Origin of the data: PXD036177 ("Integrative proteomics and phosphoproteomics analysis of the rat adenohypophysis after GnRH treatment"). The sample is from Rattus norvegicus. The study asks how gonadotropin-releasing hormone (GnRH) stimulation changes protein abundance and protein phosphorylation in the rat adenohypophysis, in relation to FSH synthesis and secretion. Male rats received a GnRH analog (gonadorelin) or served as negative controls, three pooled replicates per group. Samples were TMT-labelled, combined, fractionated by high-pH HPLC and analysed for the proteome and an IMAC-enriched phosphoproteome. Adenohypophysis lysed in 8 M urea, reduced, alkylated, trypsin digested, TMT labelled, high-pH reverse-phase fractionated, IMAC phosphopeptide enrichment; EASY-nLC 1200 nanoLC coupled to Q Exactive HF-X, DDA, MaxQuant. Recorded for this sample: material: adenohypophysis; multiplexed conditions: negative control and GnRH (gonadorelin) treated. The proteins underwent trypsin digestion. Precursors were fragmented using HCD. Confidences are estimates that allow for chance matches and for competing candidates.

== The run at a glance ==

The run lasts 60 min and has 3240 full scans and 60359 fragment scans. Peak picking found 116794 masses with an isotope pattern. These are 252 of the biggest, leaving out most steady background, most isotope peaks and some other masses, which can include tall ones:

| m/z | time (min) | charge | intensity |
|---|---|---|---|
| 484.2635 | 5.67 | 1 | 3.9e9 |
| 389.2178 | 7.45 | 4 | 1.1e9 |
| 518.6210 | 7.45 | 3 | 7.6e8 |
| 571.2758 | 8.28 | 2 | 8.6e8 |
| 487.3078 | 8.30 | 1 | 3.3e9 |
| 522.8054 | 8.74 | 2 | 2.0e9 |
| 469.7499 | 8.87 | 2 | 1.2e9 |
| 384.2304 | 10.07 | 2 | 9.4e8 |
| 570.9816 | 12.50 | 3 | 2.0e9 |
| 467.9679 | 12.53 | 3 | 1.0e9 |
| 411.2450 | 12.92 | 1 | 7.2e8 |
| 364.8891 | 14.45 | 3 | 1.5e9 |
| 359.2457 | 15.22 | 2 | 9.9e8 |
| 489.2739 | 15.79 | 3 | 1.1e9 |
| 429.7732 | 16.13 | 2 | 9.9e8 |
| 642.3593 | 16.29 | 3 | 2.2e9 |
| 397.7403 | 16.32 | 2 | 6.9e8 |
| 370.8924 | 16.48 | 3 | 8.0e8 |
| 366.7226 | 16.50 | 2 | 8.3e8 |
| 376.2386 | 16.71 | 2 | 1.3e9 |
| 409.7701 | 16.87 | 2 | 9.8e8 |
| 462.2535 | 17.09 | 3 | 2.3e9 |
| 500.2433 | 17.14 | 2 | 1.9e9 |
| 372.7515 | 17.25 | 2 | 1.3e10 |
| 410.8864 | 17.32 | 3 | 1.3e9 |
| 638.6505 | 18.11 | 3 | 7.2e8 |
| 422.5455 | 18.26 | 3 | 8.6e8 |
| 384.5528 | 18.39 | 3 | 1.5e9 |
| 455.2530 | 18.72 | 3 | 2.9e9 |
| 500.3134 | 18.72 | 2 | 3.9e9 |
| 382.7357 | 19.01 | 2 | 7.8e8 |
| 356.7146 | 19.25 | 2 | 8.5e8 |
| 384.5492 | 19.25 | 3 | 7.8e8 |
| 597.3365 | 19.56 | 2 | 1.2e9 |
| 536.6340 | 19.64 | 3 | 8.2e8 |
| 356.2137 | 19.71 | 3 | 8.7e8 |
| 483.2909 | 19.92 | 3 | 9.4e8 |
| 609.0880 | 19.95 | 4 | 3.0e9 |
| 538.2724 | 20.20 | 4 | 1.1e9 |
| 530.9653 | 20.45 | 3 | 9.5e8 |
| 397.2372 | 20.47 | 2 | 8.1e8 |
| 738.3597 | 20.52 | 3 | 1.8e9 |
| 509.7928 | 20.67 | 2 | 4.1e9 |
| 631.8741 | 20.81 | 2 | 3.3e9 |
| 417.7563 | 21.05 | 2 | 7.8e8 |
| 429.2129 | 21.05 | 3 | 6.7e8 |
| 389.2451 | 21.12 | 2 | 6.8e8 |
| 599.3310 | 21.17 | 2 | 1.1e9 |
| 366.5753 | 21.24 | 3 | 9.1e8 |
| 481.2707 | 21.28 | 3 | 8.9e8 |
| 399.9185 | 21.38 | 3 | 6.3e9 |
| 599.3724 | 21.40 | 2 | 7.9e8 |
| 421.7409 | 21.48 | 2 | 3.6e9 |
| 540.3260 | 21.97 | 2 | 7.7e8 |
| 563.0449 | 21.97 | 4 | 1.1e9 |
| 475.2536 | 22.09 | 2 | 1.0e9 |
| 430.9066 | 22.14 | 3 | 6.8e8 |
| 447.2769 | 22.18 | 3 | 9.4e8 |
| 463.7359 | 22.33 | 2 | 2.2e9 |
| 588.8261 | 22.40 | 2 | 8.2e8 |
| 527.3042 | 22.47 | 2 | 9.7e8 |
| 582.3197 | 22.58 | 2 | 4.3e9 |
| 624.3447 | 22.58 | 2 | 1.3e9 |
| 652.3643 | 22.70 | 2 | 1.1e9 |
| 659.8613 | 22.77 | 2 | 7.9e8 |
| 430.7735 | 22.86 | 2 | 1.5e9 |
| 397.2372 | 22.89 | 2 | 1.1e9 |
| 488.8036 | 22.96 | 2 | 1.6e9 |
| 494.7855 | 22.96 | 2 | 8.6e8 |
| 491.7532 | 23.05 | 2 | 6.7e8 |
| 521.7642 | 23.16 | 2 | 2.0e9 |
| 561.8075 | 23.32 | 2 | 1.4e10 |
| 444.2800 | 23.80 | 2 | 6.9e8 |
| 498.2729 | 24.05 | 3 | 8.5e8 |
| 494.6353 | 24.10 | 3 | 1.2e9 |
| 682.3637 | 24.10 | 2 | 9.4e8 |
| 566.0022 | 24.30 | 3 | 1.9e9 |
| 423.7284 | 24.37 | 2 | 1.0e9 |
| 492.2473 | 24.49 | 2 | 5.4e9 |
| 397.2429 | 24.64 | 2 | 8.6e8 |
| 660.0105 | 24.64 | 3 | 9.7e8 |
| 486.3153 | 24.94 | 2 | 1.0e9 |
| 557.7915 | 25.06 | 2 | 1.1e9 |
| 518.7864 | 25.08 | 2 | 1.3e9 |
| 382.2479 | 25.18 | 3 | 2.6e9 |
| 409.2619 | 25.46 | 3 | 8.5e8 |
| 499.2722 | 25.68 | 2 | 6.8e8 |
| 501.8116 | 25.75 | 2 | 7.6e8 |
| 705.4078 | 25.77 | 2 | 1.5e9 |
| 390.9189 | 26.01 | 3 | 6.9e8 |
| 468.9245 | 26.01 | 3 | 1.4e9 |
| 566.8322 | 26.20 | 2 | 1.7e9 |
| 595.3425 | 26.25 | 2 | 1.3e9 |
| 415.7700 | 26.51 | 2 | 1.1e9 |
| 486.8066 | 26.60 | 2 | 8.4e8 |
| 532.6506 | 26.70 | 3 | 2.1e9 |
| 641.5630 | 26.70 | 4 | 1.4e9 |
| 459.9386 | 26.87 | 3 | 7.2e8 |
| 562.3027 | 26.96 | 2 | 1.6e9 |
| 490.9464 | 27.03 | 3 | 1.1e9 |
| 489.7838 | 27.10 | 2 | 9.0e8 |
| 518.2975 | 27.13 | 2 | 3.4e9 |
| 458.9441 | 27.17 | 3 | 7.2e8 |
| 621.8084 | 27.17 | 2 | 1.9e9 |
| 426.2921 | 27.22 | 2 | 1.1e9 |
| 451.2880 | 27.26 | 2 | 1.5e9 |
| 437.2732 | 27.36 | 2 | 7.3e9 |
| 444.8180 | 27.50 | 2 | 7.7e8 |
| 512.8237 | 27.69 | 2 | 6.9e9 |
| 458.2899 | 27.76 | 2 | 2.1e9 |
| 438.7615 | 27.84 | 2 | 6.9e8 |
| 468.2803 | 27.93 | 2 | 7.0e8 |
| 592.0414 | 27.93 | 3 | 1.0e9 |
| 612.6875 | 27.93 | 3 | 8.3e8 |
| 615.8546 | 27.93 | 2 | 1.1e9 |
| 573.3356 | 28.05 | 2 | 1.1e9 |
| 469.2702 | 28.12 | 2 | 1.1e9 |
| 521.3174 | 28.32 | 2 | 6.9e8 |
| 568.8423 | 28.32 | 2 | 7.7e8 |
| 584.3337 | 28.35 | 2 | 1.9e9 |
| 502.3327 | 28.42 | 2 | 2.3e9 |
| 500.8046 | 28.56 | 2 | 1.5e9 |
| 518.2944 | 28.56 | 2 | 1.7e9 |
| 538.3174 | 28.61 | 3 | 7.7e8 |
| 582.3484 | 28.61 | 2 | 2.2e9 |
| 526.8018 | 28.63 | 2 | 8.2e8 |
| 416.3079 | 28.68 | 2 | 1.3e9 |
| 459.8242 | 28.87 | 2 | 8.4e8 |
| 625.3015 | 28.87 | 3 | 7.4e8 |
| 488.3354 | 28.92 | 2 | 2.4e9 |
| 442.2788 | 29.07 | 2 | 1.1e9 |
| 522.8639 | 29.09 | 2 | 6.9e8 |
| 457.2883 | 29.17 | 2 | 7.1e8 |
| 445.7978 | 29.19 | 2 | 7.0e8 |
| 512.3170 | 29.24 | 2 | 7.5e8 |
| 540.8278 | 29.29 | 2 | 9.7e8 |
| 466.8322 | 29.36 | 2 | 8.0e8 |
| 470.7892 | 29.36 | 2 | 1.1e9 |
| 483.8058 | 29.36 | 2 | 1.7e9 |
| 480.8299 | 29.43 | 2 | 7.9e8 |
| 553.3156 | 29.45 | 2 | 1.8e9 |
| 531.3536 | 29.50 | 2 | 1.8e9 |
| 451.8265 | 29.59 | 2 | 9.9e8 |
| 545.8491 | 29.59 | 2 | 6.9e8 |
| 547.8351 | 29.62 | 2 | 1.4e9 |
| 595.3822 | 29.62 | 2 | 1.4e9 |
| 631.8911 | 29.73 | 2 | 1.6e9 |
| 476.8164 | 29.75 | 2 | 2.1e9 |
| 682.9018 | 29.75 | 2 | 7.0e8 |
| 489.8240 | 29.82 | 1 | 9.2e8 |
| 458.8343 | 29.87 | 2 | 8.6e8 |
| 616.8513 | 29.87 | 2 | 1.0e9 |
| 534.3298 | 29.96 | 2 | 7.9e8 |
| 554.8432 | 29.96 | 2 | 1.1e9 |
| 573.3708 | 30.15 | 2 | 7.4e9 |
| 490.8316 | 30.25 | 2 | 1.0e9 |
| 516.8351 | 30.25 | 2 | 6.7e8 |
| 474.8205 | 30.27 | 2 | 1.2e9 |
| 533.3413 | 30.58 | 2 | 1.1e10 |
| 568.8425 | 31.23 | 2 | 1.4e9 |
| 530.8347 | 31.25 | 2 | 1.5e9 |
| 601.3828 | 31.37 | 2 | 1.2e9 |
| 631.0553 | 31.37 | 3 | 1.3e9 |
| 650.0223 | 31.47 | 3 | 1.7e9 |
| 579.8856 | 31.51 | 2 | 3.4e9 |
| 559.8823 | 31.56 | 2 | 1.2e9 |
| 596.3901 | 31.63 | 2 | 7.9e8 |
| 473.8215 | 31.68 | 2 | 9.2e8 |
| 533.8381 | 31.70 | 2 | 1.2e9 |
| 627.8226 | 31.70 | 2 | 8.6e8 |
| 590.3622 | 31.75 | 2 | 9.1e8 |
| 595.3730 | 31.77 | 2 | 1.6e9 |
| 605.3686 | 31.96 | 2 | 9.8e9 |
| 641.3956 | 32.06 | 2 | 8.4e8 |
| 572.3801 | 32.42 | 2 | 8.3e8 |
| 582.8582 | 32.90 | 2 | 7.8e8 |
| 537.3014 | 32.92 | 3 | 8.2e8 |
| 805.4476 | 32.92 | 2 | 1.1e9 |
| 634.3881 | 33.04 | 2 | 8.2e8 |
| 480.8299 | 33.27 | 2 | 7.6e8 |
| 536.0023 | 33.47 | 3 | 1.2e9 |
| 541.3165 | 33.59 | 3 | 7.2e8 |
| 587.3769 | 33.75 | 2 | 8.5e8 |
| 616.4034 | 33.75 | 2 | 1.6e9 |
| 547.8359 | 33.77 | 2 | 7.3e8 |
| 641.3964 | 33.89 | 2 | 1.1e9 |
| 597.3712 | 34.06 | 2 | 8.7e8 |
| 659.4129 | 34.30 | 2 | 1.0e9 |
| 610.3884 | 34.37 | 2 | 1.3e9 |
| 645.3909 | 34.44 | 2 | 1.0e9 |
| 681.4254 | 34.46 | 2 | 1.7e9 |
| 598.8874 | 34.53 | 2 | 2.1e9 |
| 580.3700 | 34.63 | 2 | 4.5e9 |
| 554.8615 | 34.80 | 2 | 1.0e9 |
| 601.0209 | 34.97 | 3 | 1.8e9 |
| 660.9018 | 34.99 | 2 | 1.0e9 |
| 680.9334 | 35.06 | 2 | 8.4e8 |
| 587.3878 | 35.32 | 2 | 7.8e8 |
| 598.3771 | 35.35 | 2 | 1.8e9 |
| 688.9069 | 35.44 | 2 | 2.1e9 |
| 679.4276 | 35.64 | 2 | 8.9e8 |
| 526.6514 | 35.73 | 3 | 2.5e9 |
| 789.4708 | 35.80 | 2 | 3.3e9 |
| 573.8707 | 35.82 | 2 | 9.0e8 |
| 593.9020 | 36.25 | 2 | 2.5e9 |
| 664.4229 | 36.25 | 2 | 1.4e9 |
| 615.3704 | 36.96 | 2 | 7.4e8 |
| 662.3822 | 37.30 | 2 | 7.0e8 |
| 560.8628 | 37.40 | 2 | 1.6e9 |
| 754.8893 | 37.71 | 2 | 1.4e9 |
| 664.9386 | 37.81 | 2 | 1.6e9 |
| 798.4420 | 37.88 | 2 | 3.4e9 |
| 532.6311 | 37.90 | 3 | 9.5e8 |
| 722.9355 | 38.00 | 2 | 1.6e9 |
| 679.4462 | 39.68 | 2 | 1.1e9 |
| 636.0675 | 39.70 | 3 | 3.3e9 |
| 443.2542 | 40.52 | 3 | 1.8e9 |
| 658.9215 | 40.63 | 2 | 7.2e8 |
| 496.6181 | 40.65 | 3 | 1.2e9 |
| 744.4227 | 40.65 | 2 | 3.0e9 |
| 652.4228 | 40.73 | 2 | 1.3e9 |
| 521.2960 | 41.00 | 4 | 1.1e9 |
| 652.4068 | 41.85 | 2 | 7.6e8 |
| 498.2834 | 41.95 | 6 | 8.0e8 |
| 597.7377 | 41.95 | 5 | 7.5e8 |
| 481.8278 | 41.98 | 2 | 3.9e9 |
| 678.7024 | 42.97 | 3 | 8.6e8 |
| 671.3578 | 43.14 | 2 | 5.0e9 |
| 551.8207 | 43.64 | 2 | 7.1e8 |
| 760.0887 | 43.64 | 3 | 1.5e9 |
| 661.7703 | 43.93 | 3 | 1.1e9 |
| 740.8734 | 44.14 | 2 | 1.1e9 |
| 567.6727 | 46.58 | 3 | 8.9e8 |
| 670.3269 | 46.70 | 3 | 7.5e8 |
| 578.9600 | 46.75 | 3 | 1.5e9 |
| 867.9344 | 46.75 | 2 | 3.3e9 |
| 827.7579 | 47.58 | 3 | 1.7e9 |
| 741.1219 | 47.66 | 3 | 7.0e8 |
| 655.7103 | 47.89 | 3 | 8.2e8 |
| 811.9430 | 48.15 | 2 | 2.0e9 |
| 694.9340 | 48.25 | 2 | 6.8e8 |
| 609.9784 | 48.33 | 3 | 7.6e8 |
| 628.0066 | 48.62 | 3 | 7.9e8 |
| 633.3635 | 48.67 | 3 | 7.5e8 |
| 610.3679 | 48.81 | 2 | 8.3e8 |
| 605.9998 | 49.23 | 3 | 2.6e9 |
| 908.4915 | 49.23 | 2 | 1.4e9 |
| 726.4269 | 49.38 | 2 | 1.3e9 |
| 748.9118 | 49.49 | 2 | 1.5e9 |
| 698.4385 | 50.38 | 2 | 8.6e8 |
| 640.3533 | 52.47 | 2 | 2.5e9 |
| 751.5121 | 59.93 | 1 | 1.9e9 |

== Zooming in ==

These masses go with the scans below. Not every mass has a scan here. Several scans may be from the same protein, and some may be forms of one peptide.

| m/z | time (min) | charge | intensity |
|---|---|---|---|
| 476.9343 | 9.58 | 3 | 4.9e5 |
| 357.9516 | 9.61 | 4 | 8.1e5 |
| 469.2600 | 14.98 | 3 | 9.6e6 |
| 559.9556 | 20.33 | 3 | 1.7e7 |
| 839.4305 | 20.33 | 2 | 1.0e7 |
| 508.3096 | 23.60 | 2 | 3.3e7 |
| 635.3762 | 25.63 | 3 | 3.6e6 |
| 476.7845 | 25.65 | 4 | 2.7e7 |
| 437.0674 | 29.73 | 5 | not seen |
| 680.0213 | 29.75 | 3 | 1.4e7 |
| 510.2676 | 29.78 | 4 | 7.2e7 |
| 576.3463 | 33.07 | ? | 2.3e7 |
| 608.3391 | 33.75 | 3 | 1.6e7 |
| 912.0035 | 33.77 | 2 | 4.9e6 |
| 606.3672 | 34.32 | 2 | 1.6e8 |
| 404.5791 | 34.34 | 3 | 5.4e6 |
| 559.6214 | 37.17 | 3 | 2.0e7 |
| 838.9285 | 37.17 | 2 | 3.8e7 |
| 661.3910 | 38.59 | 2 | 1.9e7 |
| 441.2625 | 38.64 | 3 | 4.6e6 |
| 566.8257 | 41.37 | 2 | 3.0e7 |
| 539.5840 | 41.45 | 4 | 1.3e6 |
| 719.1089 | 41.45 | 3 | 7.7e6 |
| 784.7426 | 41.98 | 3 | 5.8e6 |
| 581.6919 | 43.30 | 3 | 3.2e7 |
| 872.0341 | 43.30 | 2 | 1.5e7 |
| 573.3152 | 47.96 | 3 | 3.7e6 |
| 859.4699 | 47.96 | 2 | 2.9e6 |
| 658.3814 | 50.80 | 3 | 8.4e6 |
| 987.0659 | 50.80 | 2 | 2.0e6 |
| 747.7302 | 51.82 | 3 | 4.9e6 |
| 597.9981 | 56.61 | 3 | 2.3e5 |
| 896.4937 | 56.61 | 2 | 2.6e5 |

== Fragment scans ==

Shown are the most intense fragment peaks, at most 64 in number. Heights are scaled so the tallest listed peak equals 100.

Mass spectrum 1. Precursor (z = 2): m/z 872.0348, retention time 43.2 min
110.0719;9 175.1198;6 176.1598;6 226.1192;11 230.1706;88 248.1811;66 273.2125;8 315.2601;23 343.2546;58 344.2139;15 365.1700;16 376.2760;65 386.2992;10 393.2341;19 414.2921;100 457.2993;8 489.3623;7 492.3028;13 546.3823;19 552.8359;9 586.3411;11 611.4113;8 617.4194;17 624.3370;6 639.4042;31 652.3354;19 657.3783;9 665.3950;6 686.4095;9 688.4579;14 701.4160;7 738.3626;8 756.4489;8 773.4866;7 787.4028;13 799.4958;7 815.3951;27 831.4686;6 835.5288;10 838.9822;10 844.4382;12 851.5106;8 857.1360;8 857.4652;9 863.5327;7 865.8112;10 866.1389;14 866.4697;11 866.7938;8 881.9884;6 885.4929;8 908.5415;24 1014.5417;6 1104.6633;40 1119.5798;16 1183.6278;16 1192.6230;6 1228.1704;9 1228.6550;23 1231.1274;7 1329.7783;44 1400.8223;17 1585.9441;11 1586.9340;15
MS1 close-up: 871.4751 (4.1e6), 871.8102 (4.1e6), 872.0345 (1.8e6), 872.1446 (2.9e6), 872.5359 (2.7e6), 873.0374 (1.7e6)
Assigned peaks: 226.1192 = internal-PQ | 230.1706 = cleaved tag | 315.2601 = a1 | 343.2546 = b1 | 376.2760 = y1 | 386.2992 = a2 | 414.2921 = b2 | 489.3623 = y2 | 546.3823 = y3 | 552.8359 = y9++ | 611.4113 = a4 | 617.4194 = y4 | 639.4042 = b4 | 665.3950 = y11++ | 688.4579 = y5 | 835.5288 = b6 | 908.5415 = y7 | 1104.6633 = y9 | 1329.7783 = y11 | 1400.8223 = y12
Candidates, best first:
1. [TMT6plex]-IAPQPVGYAAGLK[TMT6plex] | 99%
Source protein: Protein PRRC1 (Prrc1, Q3T1I4)

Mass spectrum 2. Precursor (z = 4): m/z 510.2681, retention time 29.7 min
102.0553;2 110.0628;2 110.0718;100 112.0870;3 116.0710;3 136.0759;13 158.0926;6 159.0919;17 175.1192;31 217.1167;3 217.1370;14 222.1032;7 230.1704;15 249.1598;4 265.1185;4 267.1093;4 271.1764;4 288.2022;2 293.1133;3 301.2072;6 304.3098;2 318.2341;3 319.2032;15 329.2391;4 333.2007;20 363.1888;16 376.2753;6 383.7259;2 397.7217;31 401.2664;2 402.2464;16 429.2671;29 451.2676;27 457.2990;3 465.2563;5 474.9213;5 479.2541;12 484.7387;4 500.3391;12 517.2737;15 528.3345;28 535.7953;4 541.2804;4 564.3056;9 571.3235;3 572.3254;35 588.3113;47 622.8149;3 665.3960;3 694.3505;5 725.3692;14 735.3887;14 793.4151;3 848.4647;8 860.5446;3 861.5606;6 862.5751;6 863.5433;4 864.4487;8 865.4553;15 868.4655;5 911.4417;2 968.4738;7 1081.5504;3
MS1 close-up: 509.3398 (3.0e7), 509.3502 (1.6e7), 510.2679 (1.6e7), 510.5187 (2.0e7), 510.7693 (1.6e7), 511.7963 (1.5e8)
Assigned peaks: 102.0553 = E immonium | 110.0718 = H immonium | 112.0870 = R-NH3 immonium | 136.0759 = Y immonium | 158.0926 = y1-NH3 | 159.0919 = W immonium | 175.1192 = y1 | 230.1704 = cleaved tag | 265.1185 = internal-EY-CO | 267.1093 = internal-HE | 271.1764 = y2-NH3 | 288.2022 = y2 | 293.1133 = internal-EY | 301.2072 = b1 | 333.2007 = b4++ | 363.1888 = y6++ | 397.7217 = b5++ | 402.2464 = y3 | 429.2671 = b2 | 479.2541 = b6++ | 484.7387 = y8++ | 500.3391 = a3 | 517.2737 = y4 | 528.3345 = b3 | 535.7953 = b7++ | 541.2804 = y9++ | 564.3056 = b8++ | 588.3113 = y5 | 622.8149 = y10++ | 665.3960 = b4 | 725.3692 = y6 | 911.4417 = y7 | 968.4738 = y8 | 1081.5504 = y9
Candidates, best first:
1. [TMT6plex]-AQVHEYLGWHADNIR | 99%
Source protein: Glutathione S-transferase theta-2 (Gstt2, P30713)

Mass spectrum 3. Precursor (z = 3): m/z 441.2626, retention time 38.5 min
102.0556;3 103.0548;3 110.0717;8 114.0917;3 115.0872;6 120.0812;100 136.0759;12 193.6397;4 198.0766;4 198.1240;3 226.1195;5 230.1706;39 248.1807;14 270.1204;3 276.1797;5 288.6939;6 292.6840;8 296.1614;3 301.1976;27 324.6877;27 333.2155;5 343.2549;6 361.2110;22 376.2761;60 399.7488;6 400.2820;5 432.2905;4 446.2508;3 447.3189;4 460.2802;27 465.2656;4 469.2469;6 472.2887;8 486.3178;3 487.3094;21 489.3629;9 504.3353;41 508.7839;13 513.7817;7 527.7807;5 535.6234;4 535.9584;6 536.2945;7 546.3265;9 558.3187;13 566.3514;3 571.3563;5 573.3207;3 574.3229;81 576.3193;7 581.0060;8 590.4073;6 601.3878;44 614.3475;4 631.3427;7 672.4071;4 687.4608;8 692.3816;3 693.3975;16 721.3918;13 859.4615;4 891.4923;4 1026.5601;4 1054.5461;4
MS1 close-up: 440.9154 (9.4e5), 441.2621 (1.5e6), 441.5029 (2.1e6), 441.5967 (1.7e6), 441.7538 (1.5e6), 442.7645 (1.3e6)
Assigned peaks: 120.0812 = F immonium | 198.1240 = internal-PQ-CO | 226.1195 = internal-PQ | 230.1706 = cleaved tag | 292.6840 = y3-NH3++ | 301.1976 = y3++ | 333.2155 = a1 | 361.2110 = b1 | 376.2761 = y1 | 460.2802 = b2 | 487.3094 = y2-NH3 | 504.3353 = y2 | 546.3265 = a3 | 574.3229 = b3 | 601.3878 = y3 | 693.3975 = a4 | 721.3918 = b4
Candidates, best first:
1. [TMT6plex]-MVNFPQK[TMT6plex] | 99%
Source protein: Protein YIPF3 (Yipf3, Q6TUD4)

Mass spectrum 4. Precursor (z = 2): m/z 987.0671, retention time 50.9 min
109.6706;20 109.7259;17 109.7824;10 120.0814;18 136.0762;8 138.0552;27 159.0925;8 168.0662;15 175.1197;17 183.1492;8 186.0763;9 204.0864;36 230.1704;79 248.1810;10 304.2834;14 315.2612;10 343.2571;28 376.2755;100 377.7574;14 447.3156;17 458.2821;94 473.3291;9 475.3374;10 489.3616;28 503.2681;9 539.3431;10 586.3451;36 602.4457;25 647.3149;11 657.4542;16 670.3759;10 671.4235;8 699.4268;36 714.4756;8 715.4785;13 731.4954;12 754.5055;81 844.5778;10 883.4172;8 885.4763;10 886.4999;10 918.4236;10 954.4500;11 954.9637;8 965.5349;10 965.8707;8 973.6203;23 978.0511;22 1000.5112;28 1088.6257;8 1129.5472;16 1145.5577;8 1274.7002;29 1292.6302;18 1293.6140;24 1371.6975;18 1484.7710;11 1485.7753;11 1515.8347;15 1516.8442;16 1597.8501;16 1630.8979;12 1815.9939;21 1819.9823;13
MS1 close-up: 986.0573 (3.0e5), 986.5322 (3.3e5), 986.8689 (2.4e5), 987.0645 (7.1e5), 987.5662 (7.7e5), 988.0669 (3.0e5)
Assigned peaks: 230.1704 = cleaved tag | 315.2612 = a1 | 343.2571 = b1 | 376.2755 = y1 | 458.2821 = b2 | 489.3616 = y2 | 586.3451 = b3 | 602.4457 = y3 | 699.4268 = b4 | 731.4954 = y4 | 844.5778 = y5 | 885.4763 = b6 | 973.6203 = y6 | 978.0511 = precursor-H2O++ | 1000.5112 = b7 | 1088.6257 = y7 | 1129.5472 = b8 | 1274.7002 = y9 | 1371.6975 = b10 | 1484.7710 = b11 | 1485.7753 = b11 M+1 | 1515.8347 = y11 | 1516.8442 = y11 M+1 | 1597.8501 = b12 | 1630.8979 = y12
Candidates, best first:
1. [TMT6plex]-LDQIGEDELELLK[TMT6plex] | 99%
Source protein: Thioredoxin domain-containing protein 9 (Txndc9, Q8K581)
Looks chimeric with: [TMT6plex]-HGPDTFFNFPGC[Carbamidomethyl]SAAAIALPPIAK[TMT6plex], charge 3, m/z 986.53; its peaks: 447.3156 = y2 | 657.4542 = y4 | 754.5055 = y5 | 1145.5577 = b8 | 1292.6302 = b9

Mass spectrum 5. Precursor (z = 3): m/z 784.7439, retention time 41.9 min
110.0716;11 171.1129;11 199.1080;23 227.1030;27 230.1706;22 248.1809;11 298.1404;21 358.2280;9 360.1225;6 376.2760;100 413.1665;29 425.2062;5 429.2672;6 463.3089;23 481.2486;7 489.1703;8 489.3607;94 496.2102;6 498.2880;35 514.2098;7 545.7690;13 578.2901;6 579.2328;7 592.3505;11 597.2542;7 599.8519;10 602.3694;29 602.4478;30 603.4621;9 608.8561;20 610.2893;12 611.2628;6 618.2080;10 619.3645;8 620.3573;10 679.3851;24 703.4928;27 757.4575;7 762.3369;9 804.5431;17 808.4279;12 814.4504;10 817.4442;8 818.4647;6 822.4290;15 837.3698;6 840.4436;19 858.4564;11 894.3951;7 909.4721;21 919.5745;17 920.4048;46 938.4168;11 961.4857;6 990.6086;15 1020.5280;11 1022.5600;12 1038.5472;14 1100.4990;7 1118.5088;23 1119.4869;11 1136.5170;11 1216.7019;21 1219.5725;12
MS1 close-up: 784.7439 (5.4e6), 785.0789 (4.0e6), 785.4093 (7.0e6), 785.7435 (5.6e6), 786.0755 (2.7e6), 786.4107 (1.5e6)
Assigned peaks: 171.1129 = internal-TP-CO | 199.1080 = internal-TP | 227.1030 = internal-PE | 230.1706 = cleaved tag | 298.1404 = internal-PEA | 358.2280 = b1 | 376.2760 = y1 | 413.1665 = internal-PEAD | 425.2062 = internal-PTPE | 429.2672 = b2 | 489.3607 = y2 | 498.2880 = b3-H3PO4 | 579.2328 = b3-NH3 | 599.8519 = y9-H2O++ | 602.4478 = y3 | 608.8561 = y9++ | 703.4928 = y4 | 762.3369 = b5-H2O | 804.5431 = y5 | 837.3698 = b6 | 840.4436 = b7-H3PO4 | 919.5745 = y6 | 920.4048 = b7-H2O | 938.4168 = b7 | 990.6086 = y7 | 1038.5472 = b9-H3PO4 | 1118.5088 = b9-H2O | 1119.4869 = b9-NH3 | 1136.5170 = b9 | 1216.7019 = y9
Candidates, best first:
1. [TMT6plex]-QAS[Phospho]PSGTPTPEADTTLLK[TMT6plex] | 99%
Source protein: GTP-binding protein REM 2 (Rem2, Q9WTY2)

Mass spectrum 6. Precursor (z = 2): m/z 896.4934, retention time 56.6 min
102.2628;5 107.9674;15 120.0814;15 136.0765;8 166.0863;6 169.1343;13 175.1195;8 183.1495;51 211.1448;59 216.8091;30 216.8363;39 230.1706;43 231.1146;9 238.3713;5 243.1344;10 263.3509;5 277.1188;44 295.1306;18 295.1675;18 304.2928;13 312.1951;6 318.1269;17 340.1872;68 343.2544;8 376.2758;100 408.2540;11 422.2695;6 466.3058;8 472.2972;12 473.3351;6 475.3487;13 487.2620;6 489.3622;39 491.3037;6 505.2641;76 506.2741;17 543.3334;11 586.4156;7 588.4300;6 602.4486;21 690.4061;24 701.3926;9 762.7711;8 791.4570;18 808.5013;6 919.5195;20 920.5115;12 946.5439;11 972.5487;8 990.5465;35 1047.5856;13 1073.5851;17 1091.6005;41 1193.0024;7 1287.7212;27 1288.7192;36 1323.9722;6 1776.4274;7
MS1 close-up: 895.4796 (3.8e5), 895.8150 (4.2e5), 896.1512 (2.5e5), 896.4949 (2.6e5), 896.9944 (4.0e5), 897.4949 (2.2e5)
Assigned peaks: 120.0814 = F immonium | 166.0863 = y1 | 230.1706 = cleaved tag | 277.1188 = y2-H2O | 295.1306 = y2 | 340.1872 = internal-PLE | 343.2544 = b1 | 472.2972 = b2 | 487.2620 = y4-H2O | 505.2641 = y4 | 543.3334 = b3 | 690.4061 = b4 | 701.3926 = y6 | 791.4570 = b5 | 919.5195 = b6 | 972.5487 = b7-H2O | 990.5465 = b7 | 1073.5851 = b8-H2O | 1091.6005 = b8 | 1287.7212 = b10 | 1288.7192 = b10 M+1
Candidates, best first:
1. [TMT6plex]-LEAFTQATPVPLEF | 99%
Source protein: Protein PRRC1 (Prrc1, Q3T1I4)

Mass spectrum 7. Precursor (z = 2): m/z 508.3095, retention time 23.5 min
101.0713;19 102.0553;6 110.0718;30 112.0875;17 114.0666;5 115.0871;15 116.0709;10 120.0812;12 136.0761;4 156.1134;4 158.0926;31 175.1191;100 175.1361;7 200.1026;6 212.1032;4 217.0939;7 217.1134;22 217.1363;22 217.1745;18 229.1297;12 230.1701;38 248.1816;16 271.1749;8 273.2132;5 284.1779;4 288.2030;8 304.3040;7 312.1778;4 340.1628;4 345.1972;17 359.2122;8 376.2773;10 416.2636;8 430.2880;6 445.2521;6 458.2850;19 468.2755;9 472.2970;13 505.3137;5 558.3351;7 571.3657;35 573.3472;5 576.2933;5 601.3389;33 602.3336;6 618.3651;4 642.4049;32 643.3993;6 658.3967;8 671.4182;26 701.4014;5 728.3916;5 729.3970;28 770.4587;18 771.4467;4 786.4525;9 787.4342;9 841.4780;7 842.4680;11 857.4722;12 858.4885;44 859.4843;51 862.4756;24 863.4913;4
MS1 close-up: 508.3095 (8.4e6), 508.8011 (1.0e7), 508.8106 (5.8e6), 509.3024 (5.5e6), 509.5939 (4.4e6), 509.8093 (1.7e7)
Assigned peaks: 101.0713 = Q immonium | 112.0875 = R-NH3 immonium | 158.0926 = y1-NH3 | 175.1191 = y1 | 229.1297 = y2-NH3 | 230.1701 = cleaved tag | 345.1972 = b1 | 430.2880 = a2 | 445.2521 = y4 | 458.2850 = b2 | 558.3351 = y5 | 571.3657 = b3 | 642.4049 = b4 | 671.4182 = y6 | 770.4587 = b5
Candidates, best first:
1. [TMT6plex]-DLIAQAR | 90%
2. [TMT6plex]-DLLAQAR | 5%
These differ only by I and L, which have the same mass.
Source protein: Nucleolar RNA helicase 2 (Ddx21, Q3B8Q1) (or a close relative)

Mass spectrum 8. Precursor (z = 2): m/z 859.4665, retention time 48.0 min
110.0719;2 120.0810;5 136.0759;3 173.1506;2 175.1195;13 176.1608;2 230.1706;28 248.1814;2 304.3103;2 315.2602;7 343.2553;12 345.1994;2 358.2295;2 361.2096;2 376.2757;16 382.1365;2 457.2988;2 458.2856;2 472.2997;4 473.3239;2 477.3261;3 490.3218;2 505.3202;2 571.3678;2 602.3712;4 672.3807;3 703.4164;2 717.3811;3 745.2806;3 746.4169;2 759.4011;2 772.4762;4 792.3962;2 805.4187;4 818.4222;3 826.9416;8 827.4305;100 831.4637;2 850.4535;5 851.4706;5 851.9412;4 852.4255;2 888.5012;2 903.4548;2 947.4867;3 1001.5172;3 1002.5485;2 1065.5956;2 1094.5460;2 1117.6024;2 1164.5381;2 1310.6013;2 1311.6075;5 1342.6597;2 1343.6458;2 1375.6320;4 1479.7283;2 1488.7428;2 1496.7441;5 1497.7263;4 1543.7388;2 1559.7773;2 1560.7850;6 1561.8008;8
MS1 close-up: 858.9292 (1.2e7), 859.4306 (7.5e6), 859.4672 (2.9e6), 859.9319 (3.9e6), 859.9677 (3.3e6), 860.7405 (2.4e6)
Assigned peaks: 120.0810 = F immonium | 230.1706 = cleaved tag | 315.2602 = a1 | 343.2553 = b1 | 376.2757 = y1 | 472.2997 = b2 | 477.3261 = y2 | 672.3807 = b4 | 850.4535 = precursor-H2O++ | 947.4867 = b7 | 1094.5460 = b8 | 1342.6597 = b10
Candidates, best first:
1. [TMT6plex]-LEAESMGFFTK[TMT6plex] | 99%
Source protein: DCN1-like protein 5 (Dcun1d5, Q5PPL2)

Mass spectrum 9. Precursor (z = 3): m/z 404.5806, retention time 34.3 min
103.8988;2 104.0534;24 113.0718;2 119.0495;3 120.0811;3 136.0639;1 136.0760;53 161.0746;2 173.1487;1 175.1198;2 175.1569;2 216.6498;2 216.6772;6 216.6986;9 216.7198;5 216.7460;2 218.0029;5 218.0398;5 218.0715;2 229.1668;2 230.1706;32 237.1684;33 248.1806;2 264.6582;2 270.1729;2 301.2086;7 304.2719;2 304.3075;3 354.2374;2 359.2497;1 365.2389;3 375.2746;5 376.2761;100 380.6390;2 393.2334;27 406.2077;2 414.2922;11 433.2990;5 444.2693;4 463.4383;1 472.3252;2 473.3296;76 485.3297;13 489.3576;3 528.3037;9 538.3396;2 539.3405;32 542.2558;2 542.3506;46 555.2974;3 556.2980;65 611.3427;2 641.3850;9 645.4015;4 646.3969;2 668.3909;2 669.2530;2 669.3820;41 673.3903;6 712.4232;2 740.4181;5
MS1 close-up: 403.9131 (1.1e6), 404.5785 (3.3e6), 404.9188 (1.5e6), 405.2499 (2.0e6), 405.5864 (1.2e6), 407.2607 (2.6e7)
Assigned peaks: 104.0534 = M immonium | 136.0760 = Y immonium | 230.1706 = cleaved tag | 270.1729 = y2++ | 301.2086 = b1 | 359.2497 = y1-NH3 | 376.2761 = y1 | 414.2922 = b2 | 485.3297 = b3 | 539.3405 = y2 | 542.3506 = b4 | 673.3903 = b5
Candidates, best first:
1. [TMT6plex]-ALAGMYK[TMT6plex] | 98%
Source protein: Protein PRRC1 (Prrc1, Q3T1I4)

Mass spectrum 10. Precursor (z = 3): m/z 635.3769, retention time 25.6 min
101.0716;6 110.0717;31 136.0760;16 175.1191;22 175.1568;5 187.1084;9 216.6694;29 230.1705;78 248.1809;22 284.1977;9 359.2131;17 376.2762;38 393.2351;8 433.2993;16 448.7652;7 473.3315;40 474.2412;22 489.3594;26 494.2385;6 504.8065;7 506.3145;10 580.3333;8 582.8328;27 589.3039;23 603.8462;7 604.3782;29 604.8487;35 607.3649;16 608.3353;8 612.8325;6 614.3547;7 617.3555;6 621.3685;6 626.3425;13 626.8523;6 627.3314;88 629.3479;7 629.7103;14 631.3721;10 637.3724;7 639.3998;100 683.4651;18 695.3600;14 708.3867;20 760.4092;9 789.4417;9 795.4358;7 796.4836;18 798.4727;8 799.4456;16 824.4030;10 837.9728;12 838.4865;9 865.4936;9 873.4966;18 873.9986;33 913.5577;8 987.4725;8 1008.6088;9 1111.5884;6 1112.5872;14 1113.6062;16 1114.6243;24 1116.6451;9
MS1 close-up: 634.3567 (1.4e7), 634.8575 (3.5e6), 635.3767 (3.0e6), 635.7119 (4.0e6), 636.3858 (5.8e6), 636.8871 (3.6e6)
Assigned peaks: 101.0716 = Q immonium | 110.0717 = H immonium | 230.1705 = cleaved tag | 376.2762 = y1 | 448.7652 = b6++ | 489.3594 = y2 | 504.8065 = y7++ | 604.3782 = y3 | 627.3314 = b4 | 629.7103 = precursor-NH3+++ | 639.3998 = y9++ | 708.3867 = b11++ | 789.4417 = y12++ | 798.4727 = y5 | 1008.6088 = y7
Candidates, best first:
1. [TMT6plex]-PGQDIRPIGHDIK[TMT6plex] | 99%
Source protein: Gephyrin (Gphn, Q03555)

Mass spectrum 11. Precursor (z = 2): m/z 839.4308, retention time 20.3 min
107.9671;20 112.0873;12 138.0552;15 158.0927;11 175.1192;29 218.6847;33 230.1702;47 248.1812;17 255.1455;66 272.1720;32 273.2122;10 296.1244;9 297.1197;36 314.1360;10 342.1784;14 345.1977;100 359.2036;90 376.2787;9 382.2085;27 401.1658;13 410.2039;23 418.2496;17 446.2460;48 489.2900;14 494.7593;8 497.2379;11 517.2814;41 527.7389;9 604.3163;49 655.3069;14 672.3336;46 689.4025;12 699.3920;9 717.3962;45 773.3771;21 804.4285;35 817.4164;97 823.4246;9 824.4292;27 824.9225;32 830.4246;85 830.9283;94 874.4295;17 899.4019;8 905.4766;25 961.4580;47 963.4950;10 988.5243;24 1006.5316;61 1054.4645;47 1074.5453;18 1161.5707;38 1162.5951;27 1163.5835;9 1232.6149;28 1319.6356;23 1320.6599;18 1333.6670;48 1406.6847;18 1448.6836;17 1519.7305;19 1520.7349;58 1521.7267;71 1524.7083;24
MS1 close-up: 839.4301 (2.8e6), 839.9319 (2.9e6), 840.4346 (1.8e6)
Assigned peaks: 112.0873 = R-NH3 immonium | 158.0927 = y1-NH3 | 175.1192 = y1 | 230.1702 = cleaved tag | 255.1455 = y2-NH3 | 272.1720 = y2 | 296.1244 = internal-PSE-H2O | 314.1360 = internal-PSE | 342.1784 = y3-NH3 | 345.1977 = b1 | 359.2036 = y3 | 401.1658 = internal-PSES | 418.2496 = a2 | 446.2460 = b2 | 489.2900 = a3 | 517.2814 = b3 | 604.3163 = b4 | 655.3069 = y6-NH3 | 672.3336 = y6 | 689.4025 = a5 | 699.3920 = b5-H2O | 717.3962 = b5 | 773.3771 = y7 | 804.4285 = b6 | 830.4246 = precursor-H2O++ | 830.9283 = precursor-NH3++ | 874.4295 = y8 | 905.4766 = b7 | 961.4580 = y9 | 988.5243 = b8-H2O | 1006.5316 = b8 | 1074.5453 = y10 | 1161.5707 = y11 | 1232.6149 = y12 | 1319.6356 = b11 | 1333.6670 = y13 | 1406.6847 = b12
Candidates, best first:
1. [TMT6plex]-DTASLSTTPSESPR | 99%
Source protein: Gephyrin (Gphn, Q03555)

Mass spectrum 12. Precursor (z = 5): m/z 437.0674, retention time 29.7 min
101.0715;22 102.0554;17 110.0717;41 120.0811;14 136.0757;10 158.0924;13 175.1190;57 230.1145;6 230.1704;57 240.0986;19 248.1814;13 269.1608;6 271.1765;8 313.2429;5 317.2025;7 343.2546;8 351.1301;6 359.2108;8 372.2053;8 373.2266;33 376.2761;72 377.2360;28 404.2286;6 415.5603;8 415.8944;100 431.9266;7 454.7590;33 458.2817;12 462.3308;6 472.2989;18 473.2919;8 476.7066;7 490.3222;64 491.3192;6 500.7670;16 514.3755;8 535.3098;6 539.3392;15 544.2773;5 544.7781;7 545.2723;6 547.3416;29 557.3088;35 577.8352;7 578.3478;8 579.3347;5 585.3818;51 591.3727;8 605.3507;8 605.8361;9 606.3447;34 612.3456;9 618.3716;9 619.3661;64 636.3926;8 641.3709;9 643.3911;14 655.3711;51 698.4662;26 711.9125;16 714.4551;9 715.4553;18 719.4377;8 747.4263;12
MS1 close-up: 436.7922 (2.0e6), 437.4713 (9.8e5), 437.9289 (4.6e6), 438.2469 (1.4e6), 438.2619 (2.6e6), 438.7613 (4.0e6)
Assigned peaks: 110.0717 = H immonium | 230.1704 = cleaved tag | 376.2761 = y1 | 404.2286 = b9+++ | 473.2919 = y2-NH3 | 490.3222 = y2 | 500.7670 = b7++ | 547.3416 = y3 | 557.3088 = b8++ | 605.8361 = b9++ | 655.3711 = b10++ | 711.9125 = b11++
Candidates, best first:
1. [TMT6plex]-AGRPHHDLPVILVGNK[TMT6plex] | 99%
Source protein: GTP-binding protein REM 2 (Rem2, Q9WTY2)

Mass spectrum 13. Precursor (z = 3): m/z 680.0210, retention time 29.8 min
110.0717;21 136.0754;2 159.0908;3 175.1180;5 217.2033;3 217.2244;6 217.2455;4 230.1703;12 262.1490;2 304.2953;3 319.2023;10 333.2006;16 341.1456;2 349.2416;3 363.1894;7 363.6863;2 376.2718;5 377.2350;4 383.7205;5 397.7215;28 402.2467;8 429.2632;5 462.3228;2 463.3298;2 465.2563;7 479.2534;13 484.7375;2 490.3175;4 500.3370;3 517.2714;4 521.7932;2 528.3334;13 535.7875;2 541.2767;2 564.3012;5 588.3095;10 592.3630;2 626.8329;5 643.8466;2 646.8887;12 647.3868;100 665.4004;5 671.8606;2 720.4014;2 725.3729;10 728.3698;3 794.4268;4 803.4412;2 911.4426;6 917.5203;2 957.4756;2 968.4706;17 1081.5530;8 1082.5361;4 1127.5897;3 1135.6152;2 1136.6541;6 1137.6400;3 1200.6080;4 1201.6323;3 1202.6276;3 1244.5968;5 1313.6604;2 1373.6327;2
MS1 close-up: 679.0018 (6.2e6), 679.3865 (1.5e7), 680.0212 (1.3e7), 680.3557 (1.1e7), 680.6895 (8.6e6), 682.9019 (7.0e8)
Same neutral mass as scan 2, in a different charge state and at about the same time. Shared peaks include scan 2's y5, y6, y6++, y7, y8, y8++, y9 and y9++.
Assigned peaks: 110.0717 = H immonium | 136.0754 = Y immonium | 159.0908 = W immonium | 175.1180 = y1 | 230.1703 = cleaved tag | 333.2006 = b4++ | 363.1894 = y6++ | 397.7215 = b5++ | 402.2467 = y3 | 429.2632 = b2 | 479.2534 = b6++ | 484.7375 = y8++ | 500.3370 = a3 | 517.2714 = y4 | 528.3334 = b3 | 535.7875 = b7++ | 541.2767 = y9++ | 564.3012 = b8++ | 588.3095 = y5 | 647.3868 = b4-H2O | 665.4004 = b4 | 725.3729 = y6 | 794.4268 = b5 | 911.4426 = y7 | 968.4706 = y8 | 1081.5530 = y9 | 1127.5897 = b8 | 1244.5968 = y10 | 1313.6604 = b9 | 1373.6327 = y11
Candidates, best first:
1. [TMT6plex]-AQVHEYLGWHADNIR | 99%
Source protein: Glutathione S-transferase theta-2 (Gstt2, P30713)

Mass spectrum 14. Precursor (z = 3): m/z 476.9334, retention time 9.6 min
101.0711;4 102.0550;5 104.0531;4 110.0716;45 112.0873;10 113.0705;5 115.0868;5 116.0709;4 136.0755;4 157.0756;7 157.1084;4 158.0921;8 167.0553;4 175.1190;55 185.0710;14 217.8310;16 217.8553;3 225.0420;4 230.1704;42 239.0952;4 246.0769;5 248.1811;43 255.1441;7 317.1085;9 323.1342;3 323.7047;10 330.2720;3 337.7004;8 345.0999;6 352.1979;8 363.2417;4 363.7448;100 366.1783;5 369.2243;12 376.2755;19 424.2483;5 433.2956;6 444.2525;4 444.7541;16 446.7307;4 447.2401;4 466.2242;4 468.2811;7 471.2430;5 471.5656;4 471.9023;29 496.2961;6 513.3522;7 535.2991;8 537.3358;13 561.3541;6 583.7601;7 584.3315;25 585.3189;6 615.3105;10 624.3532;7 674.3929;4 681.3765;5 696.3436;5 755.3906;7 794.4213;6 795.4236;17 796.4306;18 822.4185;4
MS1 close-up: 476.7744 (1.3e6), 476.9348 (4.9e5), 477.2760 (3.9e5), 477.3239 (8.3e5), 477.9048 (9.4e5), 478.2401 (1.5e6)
Assigned peaks: 101.0711 = Q immonium | 104.0531 = M immonium | 110.0716 = H immonium | 112.0873 = R-NH3 immonium | 157.1084 = y1-H2O | 158.0921 = y1-NH3 | 175.1190 = y1 | 230.1704 = cleaved tag | 337.7004 = b4++ | 424.2483 = b2 | 446.7307 = y7++ | 496.2961 = y4 | 537.3358 = b3 | 624.3532 = y5 | 674.3929 = b4 | 755.3906 = y6
Candidates, best first:
1. [TMT6plex]-HGIHMQHIAR | 99%
Source protein: Low molecular weight phosphotyrosine protein phosphatase (Acp1, P41498)

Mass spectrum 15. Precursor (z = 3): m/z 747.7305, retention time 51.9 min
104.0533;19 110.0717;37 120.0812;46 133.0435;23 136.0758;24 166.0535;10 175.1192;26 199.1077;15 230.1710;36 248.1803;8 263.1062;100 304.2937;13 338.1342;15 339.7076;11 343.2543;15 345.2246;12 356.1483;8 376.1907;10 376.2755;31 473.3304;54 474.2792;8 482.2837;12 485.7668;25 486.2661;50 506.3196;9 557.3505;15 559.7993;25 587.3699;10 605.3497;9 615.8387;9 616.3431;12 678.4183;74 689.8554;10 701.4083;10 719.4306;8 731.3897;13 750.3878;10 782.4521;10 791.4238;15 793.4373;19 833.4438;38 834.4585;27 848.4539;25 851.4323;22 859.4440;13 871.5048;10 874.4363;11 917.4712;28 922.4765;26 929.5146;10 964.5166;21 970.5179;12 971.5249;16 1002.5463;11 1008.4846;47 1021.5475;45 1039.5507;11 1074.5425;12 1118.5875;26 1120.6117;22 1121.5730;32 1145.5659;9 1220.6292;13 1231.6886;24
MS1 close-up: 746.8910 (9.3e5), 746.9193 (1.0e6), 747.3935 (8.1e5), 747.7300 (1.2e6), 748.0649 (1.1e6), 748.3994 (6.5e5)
Assigned peaks: 110.0717 = H immonium | 120.0812 = F immonium | 133.0435 = C(cam) immonium | 175.1192 = y1 | 230.1710 = cleaved tag | 339.7076 = y6++ | 345.2246 = y3 | 376.1907 = internal-FDI | 482.2837 = y4 | 791.4238 = b4 | 793.4373 = y7 | 848.4539 = b5 | 922.4765 = y8 | 1008.4846 = b6 | 1021.5475 = y9 | 1120.6117 = y10 | 1121.5730 = b7 | 1220.6292 = b8
Candidates, best first:
1. [TMT6plex]-WFDIGC[Carbamidomethyl]LVVEDPVHGIR | 99%
Source protein: Protein PRRC1 (Prrc1, Q3T1I4)

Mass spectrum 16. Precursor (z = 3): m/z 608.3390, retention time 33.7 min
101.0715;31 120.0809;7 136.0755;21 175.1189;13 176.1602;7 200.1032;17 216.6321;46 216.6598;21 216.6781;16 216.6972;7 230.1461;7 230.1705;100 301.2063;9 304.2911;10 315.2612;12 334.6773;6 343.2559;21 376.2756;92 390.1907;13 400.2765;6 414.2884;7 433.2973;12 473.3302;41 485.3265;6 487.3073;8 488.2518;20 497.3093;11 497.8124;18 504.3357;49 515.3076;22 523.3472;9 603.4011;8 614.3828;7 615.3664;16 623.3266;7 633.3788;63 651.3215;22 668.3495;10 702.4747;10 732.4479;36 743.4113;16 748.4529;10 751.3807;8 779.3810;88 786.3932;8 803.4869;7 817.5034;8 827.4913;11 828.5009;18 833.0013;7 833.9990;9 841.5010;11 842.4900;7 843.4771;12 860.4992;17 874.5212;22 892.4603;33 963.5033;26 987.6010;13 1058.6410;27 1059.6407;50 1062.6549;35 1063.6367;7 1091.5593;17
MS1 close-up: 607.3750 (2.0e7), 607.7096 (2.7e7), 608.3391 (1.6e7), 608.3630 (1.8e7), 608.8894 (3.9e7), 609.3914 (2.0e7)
Assigned peaks: 101.0715 = Q immonium | 136.0755 = Y immonium | 200.1032 = internal-AQ | 230.1705 = cleaved tag | 376.2756 = y1 | 487.3073 = y2-NH3 | 488.2518 = b2 | 504.3357 = y2 | 615.3664 = y3-H2O | 623.3266 = a3 | 633.3788 = y3 | 651.3215 = b3 | 732.4479 = y4 | 751.3807 = a4 | 779.3810 = b4 | 842.4900 = y5-H2O | 843.4771 = y5-NH3 | 860.4992 = y5 | 892.4603 = b5 | 963.5033 = b6 | 1091.5593 = b7
Candidates, best first:
1. [TMT6plex]-EEYQLAQVEQK[TMT6plex] | 99%
Source protein: Nucleolar RNA helicase 2 (Ddx21, Q3B8Q1)

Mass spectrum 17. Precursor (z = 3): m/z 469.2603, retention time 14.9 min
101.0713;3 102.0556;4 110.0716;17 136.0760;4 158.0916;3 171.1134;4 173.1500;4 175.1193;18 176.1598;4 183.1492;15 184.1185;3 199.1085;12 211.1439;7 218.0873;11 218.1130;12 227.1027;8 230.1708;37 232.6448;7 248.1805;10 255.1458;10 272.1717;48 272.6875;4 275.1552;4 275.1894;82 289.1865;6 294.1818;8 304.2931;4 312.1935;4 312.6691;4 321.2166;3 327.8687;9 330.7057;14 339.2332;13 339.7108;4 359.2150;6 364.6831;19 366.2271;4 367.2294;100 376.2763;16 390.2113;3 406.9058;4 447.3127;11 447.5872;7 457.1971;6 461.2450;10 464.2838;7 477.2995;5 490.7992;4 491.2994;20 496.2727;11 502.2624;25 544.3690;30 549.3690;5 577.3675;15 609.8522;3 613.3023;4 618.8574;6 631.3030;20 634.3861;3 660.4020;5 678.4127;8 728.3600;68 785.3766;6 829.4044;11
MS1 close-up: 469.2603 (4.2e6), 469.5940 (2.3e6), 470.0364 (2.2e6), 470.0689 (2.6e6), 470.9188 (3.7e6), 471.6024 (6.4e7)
Assigned peaks: 102.0556 = E immonium | 110.0716 = H immonium | 158.0916 = y1-NH3 | 171.1134 = internal-TP-CO | 175.1193 = y1 | 183.1492 = internal-PL-CO | 184.1185 = b1++ | 199.1085 = internal-TP | 211.1439 = internal-PL | 227.1027 = internal-PE | 230.1708 = cleaved tag | 232.6448 = b2++ | 255.1458 = y2-NH3 | 272.1717 = y2 | 289.1865 = b3++ | 294.1818 = internal-PLT-H2O | 312.1935 = internal-PLT | 330.7057 = b4-H2O++ | 339.2332 = a1 | 339.7108 = b4++ | 364.6831 = y6++ | 367.2294 = b1 | 457.1971 = internal-PETE | 464.2838 = b2 | 502.2624 = y4 | 549.3690 = a3 | 577.3675 = b3 | 631.3030 = y5 | 660.4020 = b4-H2O | 678.4127 = b4 | 728.3600 = y6 | 829.4044 = y7
Candidates, best first:
1. [TMT6plex]-HPLTPETEPR | 99%
Source protein: Steryl-sulfatase (Sts, P15589)

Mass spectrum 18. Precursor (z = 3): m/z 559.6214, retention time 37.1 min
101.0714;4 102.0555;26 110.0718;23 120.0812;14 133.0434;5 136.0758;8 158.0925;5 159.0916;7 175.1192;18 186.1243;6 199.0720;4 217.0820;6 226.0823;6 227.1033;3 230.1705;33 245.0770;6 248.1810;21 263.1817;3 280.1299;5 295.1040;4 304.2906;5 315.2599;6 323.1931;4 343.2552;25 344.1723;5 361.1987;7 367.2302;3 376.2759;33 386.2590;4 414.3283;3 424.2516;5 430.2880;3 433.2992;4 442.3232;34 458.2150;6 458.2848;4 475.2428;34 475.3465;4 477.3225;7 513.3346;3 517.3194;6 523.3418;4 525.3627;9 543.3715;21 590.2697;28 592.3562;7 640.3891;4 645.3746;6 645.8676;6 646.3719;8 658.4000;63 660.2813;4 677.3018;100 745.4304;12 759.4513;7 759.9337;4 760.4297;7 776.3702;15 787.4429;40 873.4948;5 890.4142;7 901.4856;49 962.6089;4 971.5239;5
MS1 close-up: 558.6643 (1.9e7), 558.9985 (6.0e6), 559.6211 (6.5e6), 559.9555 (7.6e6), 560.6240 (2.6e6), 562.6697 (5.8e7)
Assigned peaks: 102.0555 = E immonium | 158.0925 = y1-NH3 | 159.0916 = W immonium | 175.1192 = y1 | 199.0720 = internal-TD-H2O | 217.0820 = internal-TD | 230.1705 = cleaved tag | 245.0770 = internal-DE | 315.2599 = a1 | 343.2552 = b1 | 344.1723 = y2-NH3 | 361.1987 = y2 | 414.3283 = a2 | 442.3232 = b2 | 458.2150 = y3-NH3 | 475.2428 = y3 | 525.3627 = b3-H2O | 543.3715 = b3 | 590.2697 = y4 | 640.3891 = b4-H2O | 658.4000 = b4 | 660.2813 = y5-NH3 | 677.3018 = y5 | 759.4513 = a5 | 776.3702 = y6 | 787.4429 = b5 | 873.4948 = a6 | 890.4142 = y7 | 901.4856 = b6
Candidates, best first:
1. [TMT6plex]-LVTDENVSDNWR | 99%
Source protein: Low molecular weight phosphotyrosine protein phosphatase (Acp1, P41498)

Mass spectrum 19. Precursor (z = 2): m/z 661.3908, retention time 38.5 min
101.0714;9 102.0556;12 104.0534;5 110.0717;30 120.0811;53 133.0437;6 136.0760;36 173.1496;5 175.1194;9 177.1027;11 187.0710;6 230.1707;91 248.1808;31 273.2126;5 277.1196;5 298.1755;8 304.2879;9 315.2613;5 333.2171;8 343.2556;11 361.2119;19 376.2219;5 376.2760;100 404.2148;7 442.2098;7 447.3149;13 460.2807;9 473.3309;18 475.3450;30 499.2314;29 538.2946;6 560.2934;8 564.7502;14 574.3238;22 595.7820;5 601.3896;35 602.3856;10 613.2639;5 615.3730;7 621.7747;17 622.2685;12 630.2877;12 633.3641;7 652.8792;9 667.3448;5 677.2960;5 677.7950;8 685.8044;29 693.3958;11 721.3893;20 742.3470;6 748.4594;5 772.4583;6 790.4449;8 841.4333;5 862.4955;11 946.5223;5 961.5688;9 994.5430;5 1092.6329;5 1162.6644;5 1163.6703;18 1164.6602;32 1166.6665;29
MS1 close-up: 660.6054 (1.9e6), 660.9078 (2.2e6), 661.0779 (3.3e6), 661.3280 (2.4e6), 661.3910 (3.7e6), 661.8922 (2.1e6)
Same neutral mass as scan 3, at another charge and at about the same time. Recurring here: that scan's b1, b2, b3, b4, y1 and y3.
Assigned peaks: 101.0714 = Q immonium | 104.0534 = M immonium | 120.0811 = F immonium | 230.1707 = cleaved tag | 333.2171 = a1 | 361.2119 = b1 | 376.2760 = y1 | 460.2807 = b2 | 574.3238 = b3 | 601.3896 = y3 | 652.8792 = precursor-NH3++ | 693.3958 = a4 | 721.3893 = b4 | 748.4594 = y4 | 862.4955 = y5 | 961.5688 = y6
Candidates, best first:
1. [TMT6plex]-MVNFPQK[TMT6plex] | 98%
Source protein: Protein YIPF3 (Yipf3, Q6TUD4)

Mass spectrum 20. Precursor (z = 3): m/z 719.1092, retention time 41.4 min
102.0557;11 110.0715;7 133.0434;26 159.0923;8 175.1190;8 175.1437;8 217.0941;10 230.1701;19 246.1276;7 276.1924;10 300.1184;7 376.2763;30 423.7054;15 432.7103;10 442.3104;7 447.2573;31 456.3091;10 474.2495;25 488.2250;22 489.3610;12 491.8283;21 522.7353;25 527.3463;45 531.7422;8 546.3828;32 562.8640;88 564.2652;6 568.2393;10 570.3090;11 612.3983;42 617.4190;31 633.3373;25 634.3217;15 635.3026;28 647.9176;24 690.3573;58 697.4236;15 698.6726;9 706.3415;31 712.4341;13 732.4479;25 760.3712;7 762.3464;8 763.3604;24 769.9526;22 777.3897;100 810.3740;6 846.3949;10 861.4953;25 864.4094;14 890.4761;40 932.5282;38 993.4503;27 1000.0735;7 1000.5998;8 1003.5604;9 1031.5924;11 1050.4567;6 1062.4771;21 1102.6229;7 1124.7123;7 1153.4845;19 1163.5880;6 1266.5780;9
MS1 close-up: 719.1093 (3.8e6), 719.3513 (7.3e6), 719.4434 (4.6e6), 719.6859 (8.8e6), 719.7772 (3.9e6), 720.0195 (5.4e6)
Assigned peaks: 102.0557 = E immonium | 230.1701 = cleaved tag | 376.2763 = y1 | 456.3091 = b5++ | 489.3610 = y2 | 491.8283 = b6++ | 527.3463 = b7++ | 546.3828 = y3 | 562.8640 = b8++ | 612.3983 = b9++ | 617.4190 = y4 | 647.9176 = b10++ | 712.4341 = b11++ | 732.4479 = y5 | 769.9526 = b12++ | 861.4953 = y6 | 932.5282 = y7 | 1031.5924 = y8 | 1102.6229 = y9 | 1124.7123 = b8
Candidates, best first:
1. [TMT6plex]-K[TMT6plex]APGVAAAVAEDAGLK[TMT6plex] | 99%
Source protein: DCN1-like protein 5 (Dcun1d5, Q5PPL2)

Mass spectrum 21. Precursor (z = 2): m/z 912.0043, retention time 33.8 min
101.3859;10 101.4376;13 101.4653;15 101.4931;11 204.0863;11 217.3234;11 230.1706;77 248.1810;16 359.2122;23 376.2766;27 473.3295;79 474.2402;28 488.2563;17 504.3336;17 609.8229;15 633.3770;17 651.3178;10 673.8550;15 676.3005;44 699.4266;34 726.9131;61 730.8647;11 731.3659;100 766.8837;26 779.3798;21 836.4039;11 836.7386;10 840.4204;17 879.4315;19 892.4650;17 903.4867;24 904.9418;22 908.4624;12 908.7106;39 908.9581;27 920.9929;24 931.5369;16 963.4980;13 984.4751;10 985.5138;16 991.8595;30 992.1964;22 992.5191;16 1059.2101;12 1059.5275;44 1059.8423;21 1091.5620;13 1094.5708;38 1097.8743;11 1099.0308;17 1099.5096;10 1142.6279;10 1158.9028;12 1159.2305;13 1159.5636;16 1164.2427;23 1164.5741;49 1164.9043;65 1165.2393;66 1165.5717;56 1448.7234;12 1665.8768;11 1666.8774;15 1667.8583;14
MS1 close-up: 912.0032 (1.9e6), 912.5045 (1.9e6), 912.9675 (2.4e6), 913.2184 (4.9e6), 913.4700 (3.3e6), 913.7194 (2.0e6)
Same neutral mass as scan 16, at another charge and at about the same time. Shared peaks include scan 16's b3, b4, b5, b6, b7, y1, y2 and y3.
Assigned peaks: 230.1706 = cleaved tag | 359.2122 = b1 | 376.2766 = y1 | 488.2563 = b2 | 504.3336 = y2 | 633.3770 = y3 | 651.3178 = b3 | 779.3798 = b4 | 892.4650 = b5 | 903.4867 = precursor-NH3++ | 931.5369 = y6 | 963.4980 = b6 | 1091.5620 = b7
Candidates, best first:
1. [TMT6plex]-EEYQLAQVEQK[TMT6plex] | 90%
Source protein: Nucleolar RNA helicase 2 (Ddx21, Q3B8Q1)

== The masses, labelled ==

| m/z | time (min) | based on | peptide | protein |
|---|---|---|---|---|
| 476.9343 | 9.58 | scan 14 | [TMT6plex]-HGIHMQHIAR | Acp1 |
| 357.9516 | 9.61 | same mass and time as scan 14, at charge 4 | [TMT6plex]-HGIHMQHIAR | Acp1 |
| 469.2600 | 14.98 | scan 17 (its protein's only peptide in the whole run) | [TMT6plex]-HPLTPETEPR | Sts (rests on one peptide) |
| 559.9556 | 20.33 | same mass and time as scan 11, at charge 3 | [TMT6plex]-DTASLSTTPSESPR | Gphn |
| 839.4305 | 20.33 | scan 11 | [TMT6plex]-DTASLSTTPSESPR | Gphn |
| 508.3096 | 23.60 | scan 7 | [TMT6plex]-DLIAQAR | Ddx21 (or a close relative) |
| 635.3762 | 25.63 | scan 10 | [TMT6plex]-PGQDIRPIGHDIK[TMT6plex] | Gphn |
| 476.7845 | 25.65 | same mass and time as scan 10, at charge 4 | [TMT6plex]-PGQDIRPIGHDIK[TMT6plex] | Gphn |
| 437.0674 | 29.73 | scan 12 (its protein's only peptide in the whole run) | [TMT6plex]-AGRPHHDLPVILVGNK[TMT6plex] | Rem2 (rests on one peptide) |
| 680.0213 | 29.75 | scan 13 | [TMT6plex]-AQVHEYLGWHADNIR | Gstt2 |
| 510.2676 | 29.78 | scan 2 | [TMT6plex]-AQVHEYLGWHADNIR | Gstt2 |
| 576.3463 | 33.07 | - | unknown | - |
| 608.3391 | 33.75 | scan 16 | [TMT6plex]-EEYQLAQVEQK[TMT6plex] | Ddx21 |
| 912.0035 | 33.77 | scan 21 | [TMT6plex]-EEYQLAQVEQK[TMT6plex] | Ddx21 |
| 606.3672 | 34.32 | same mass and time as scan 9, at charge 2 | [TMT6plex]-ALAGMYK[TMT6plex] | Prrc1 |
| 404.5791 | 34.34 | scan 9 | [TMT6plex]-ALAGMYK[TMT6plex] | Prrc1 |
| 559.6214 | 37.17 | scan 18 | [TMT6plex]-LVTDENVSDNWR | Acp1 |
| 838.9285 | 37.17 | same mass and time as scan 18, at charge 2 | [TMT6plex]-LVTDENVSDNWR | Acp1 |
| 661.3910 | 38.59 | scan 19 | [TMT6plex]-MVNFPQK[TMT6plex] | Yipf3 |
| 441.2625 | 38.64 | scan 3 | [TMT6plex]-MVNFPQK[TMT6plex] | Yipf3 |
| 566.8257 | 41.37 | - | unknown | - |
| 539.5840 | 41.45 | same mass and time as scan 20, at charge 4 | [TMT6plex]-K[TMT6plex]APGVAAAVAEDAGLK[TMT6plex] | Dcun1d5 |
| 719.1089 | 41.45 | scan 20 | [TMT6plex]-K[TMT6plex]APGVAAAVAEDAGLK[TMT6plex] | Dcun1d5 |
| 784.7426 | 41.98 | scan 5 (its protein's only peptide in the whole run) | [TMT6plex]-QAS[Phospho]PSGTPTPEADTTLLK[TMT6plex] | Rem2 (rests on one peptide) |
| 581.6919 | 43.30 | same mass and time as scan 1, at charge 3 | [TMT6plex]-IAPQPVGYAAGLK[TMT6plex] | Prrc1 |
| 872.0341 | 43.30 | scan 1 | [TMT6plex]-IAPQPVGYAAGLK[TMT6plex] | Prrc1 |
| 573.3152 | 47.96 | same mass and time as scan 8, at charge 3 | [TMT6plex]-LEAESMGFFTK[TMT6plex] | Dcun1d5 |
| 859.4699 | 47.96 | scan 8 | [TMT6plex]-LEAESMGFFTK[TMT6plex] | Dcun1d5 |
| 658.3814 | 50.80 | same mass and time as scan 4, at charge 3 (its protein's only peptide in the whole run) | [TMT6plex]-LDQIGEDELELLK[TMT6plex] | Txndc9 (rests on one peptide) |
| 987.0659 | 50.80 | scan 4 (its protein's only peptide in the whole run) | [TMT6plex]-LDQIGEDELELLK[TMT6plex] | Txndc9 (rests on one peptide) |
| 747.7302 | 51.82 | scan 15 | [TMT6plex]-WFDIGC[Carbamidomethyl]LVVEDPVHGIR | Prrc1 |
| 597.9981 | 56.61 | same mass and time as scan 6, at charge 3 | [TMT6plex]-LEAFTQATPVPLEF | Prrc1 |
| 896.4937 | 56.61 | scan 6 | [TMT6plex]-LEAFTQATPVPLEF | Prrc1 |

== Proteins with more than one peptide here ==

- Scans 1, 6, 9 and 15: 4 peptides of Protein PRRC1 (Prrc1, Q3T1I4). These scans cover residues 293-305, 341-371 and 429-435 of its 443 residues.
- Scans 5 and 12: 2 peptides of GTP-binding protein REM 2 (Rem2, Q9WTY2). These scans cover residues 25-42 and 216-231 of its 341 residues.
- Scans 7, 16 and 21: 2 peptides of Nucleolar RNA helicase 2 (Ddx21, Q3B8Q1). These scans cover residues 221-227 and 541-551 of its 782 residues. 1 of the peptides could also come from a close relative.
- Scans 8 and 20: 2 peptides of DCN1-like protein 5 (Dcun1d5, Q5PPL2). These scans cover residues 8-23 and 93-103 of its 237 residues.
- Scans 10 and 11: 2 peptides of Gephyrin (Gphn, Q03555). These scans cover residues 272-285 and 485-497 of its 768 residues.
- Scans 14 and 18: 2 peptides of Low molecular weight phosphotyrosine protein phosphatase (Acp1, P41498). These scans cover residues 30-41 and 67-76 of its 158 residues.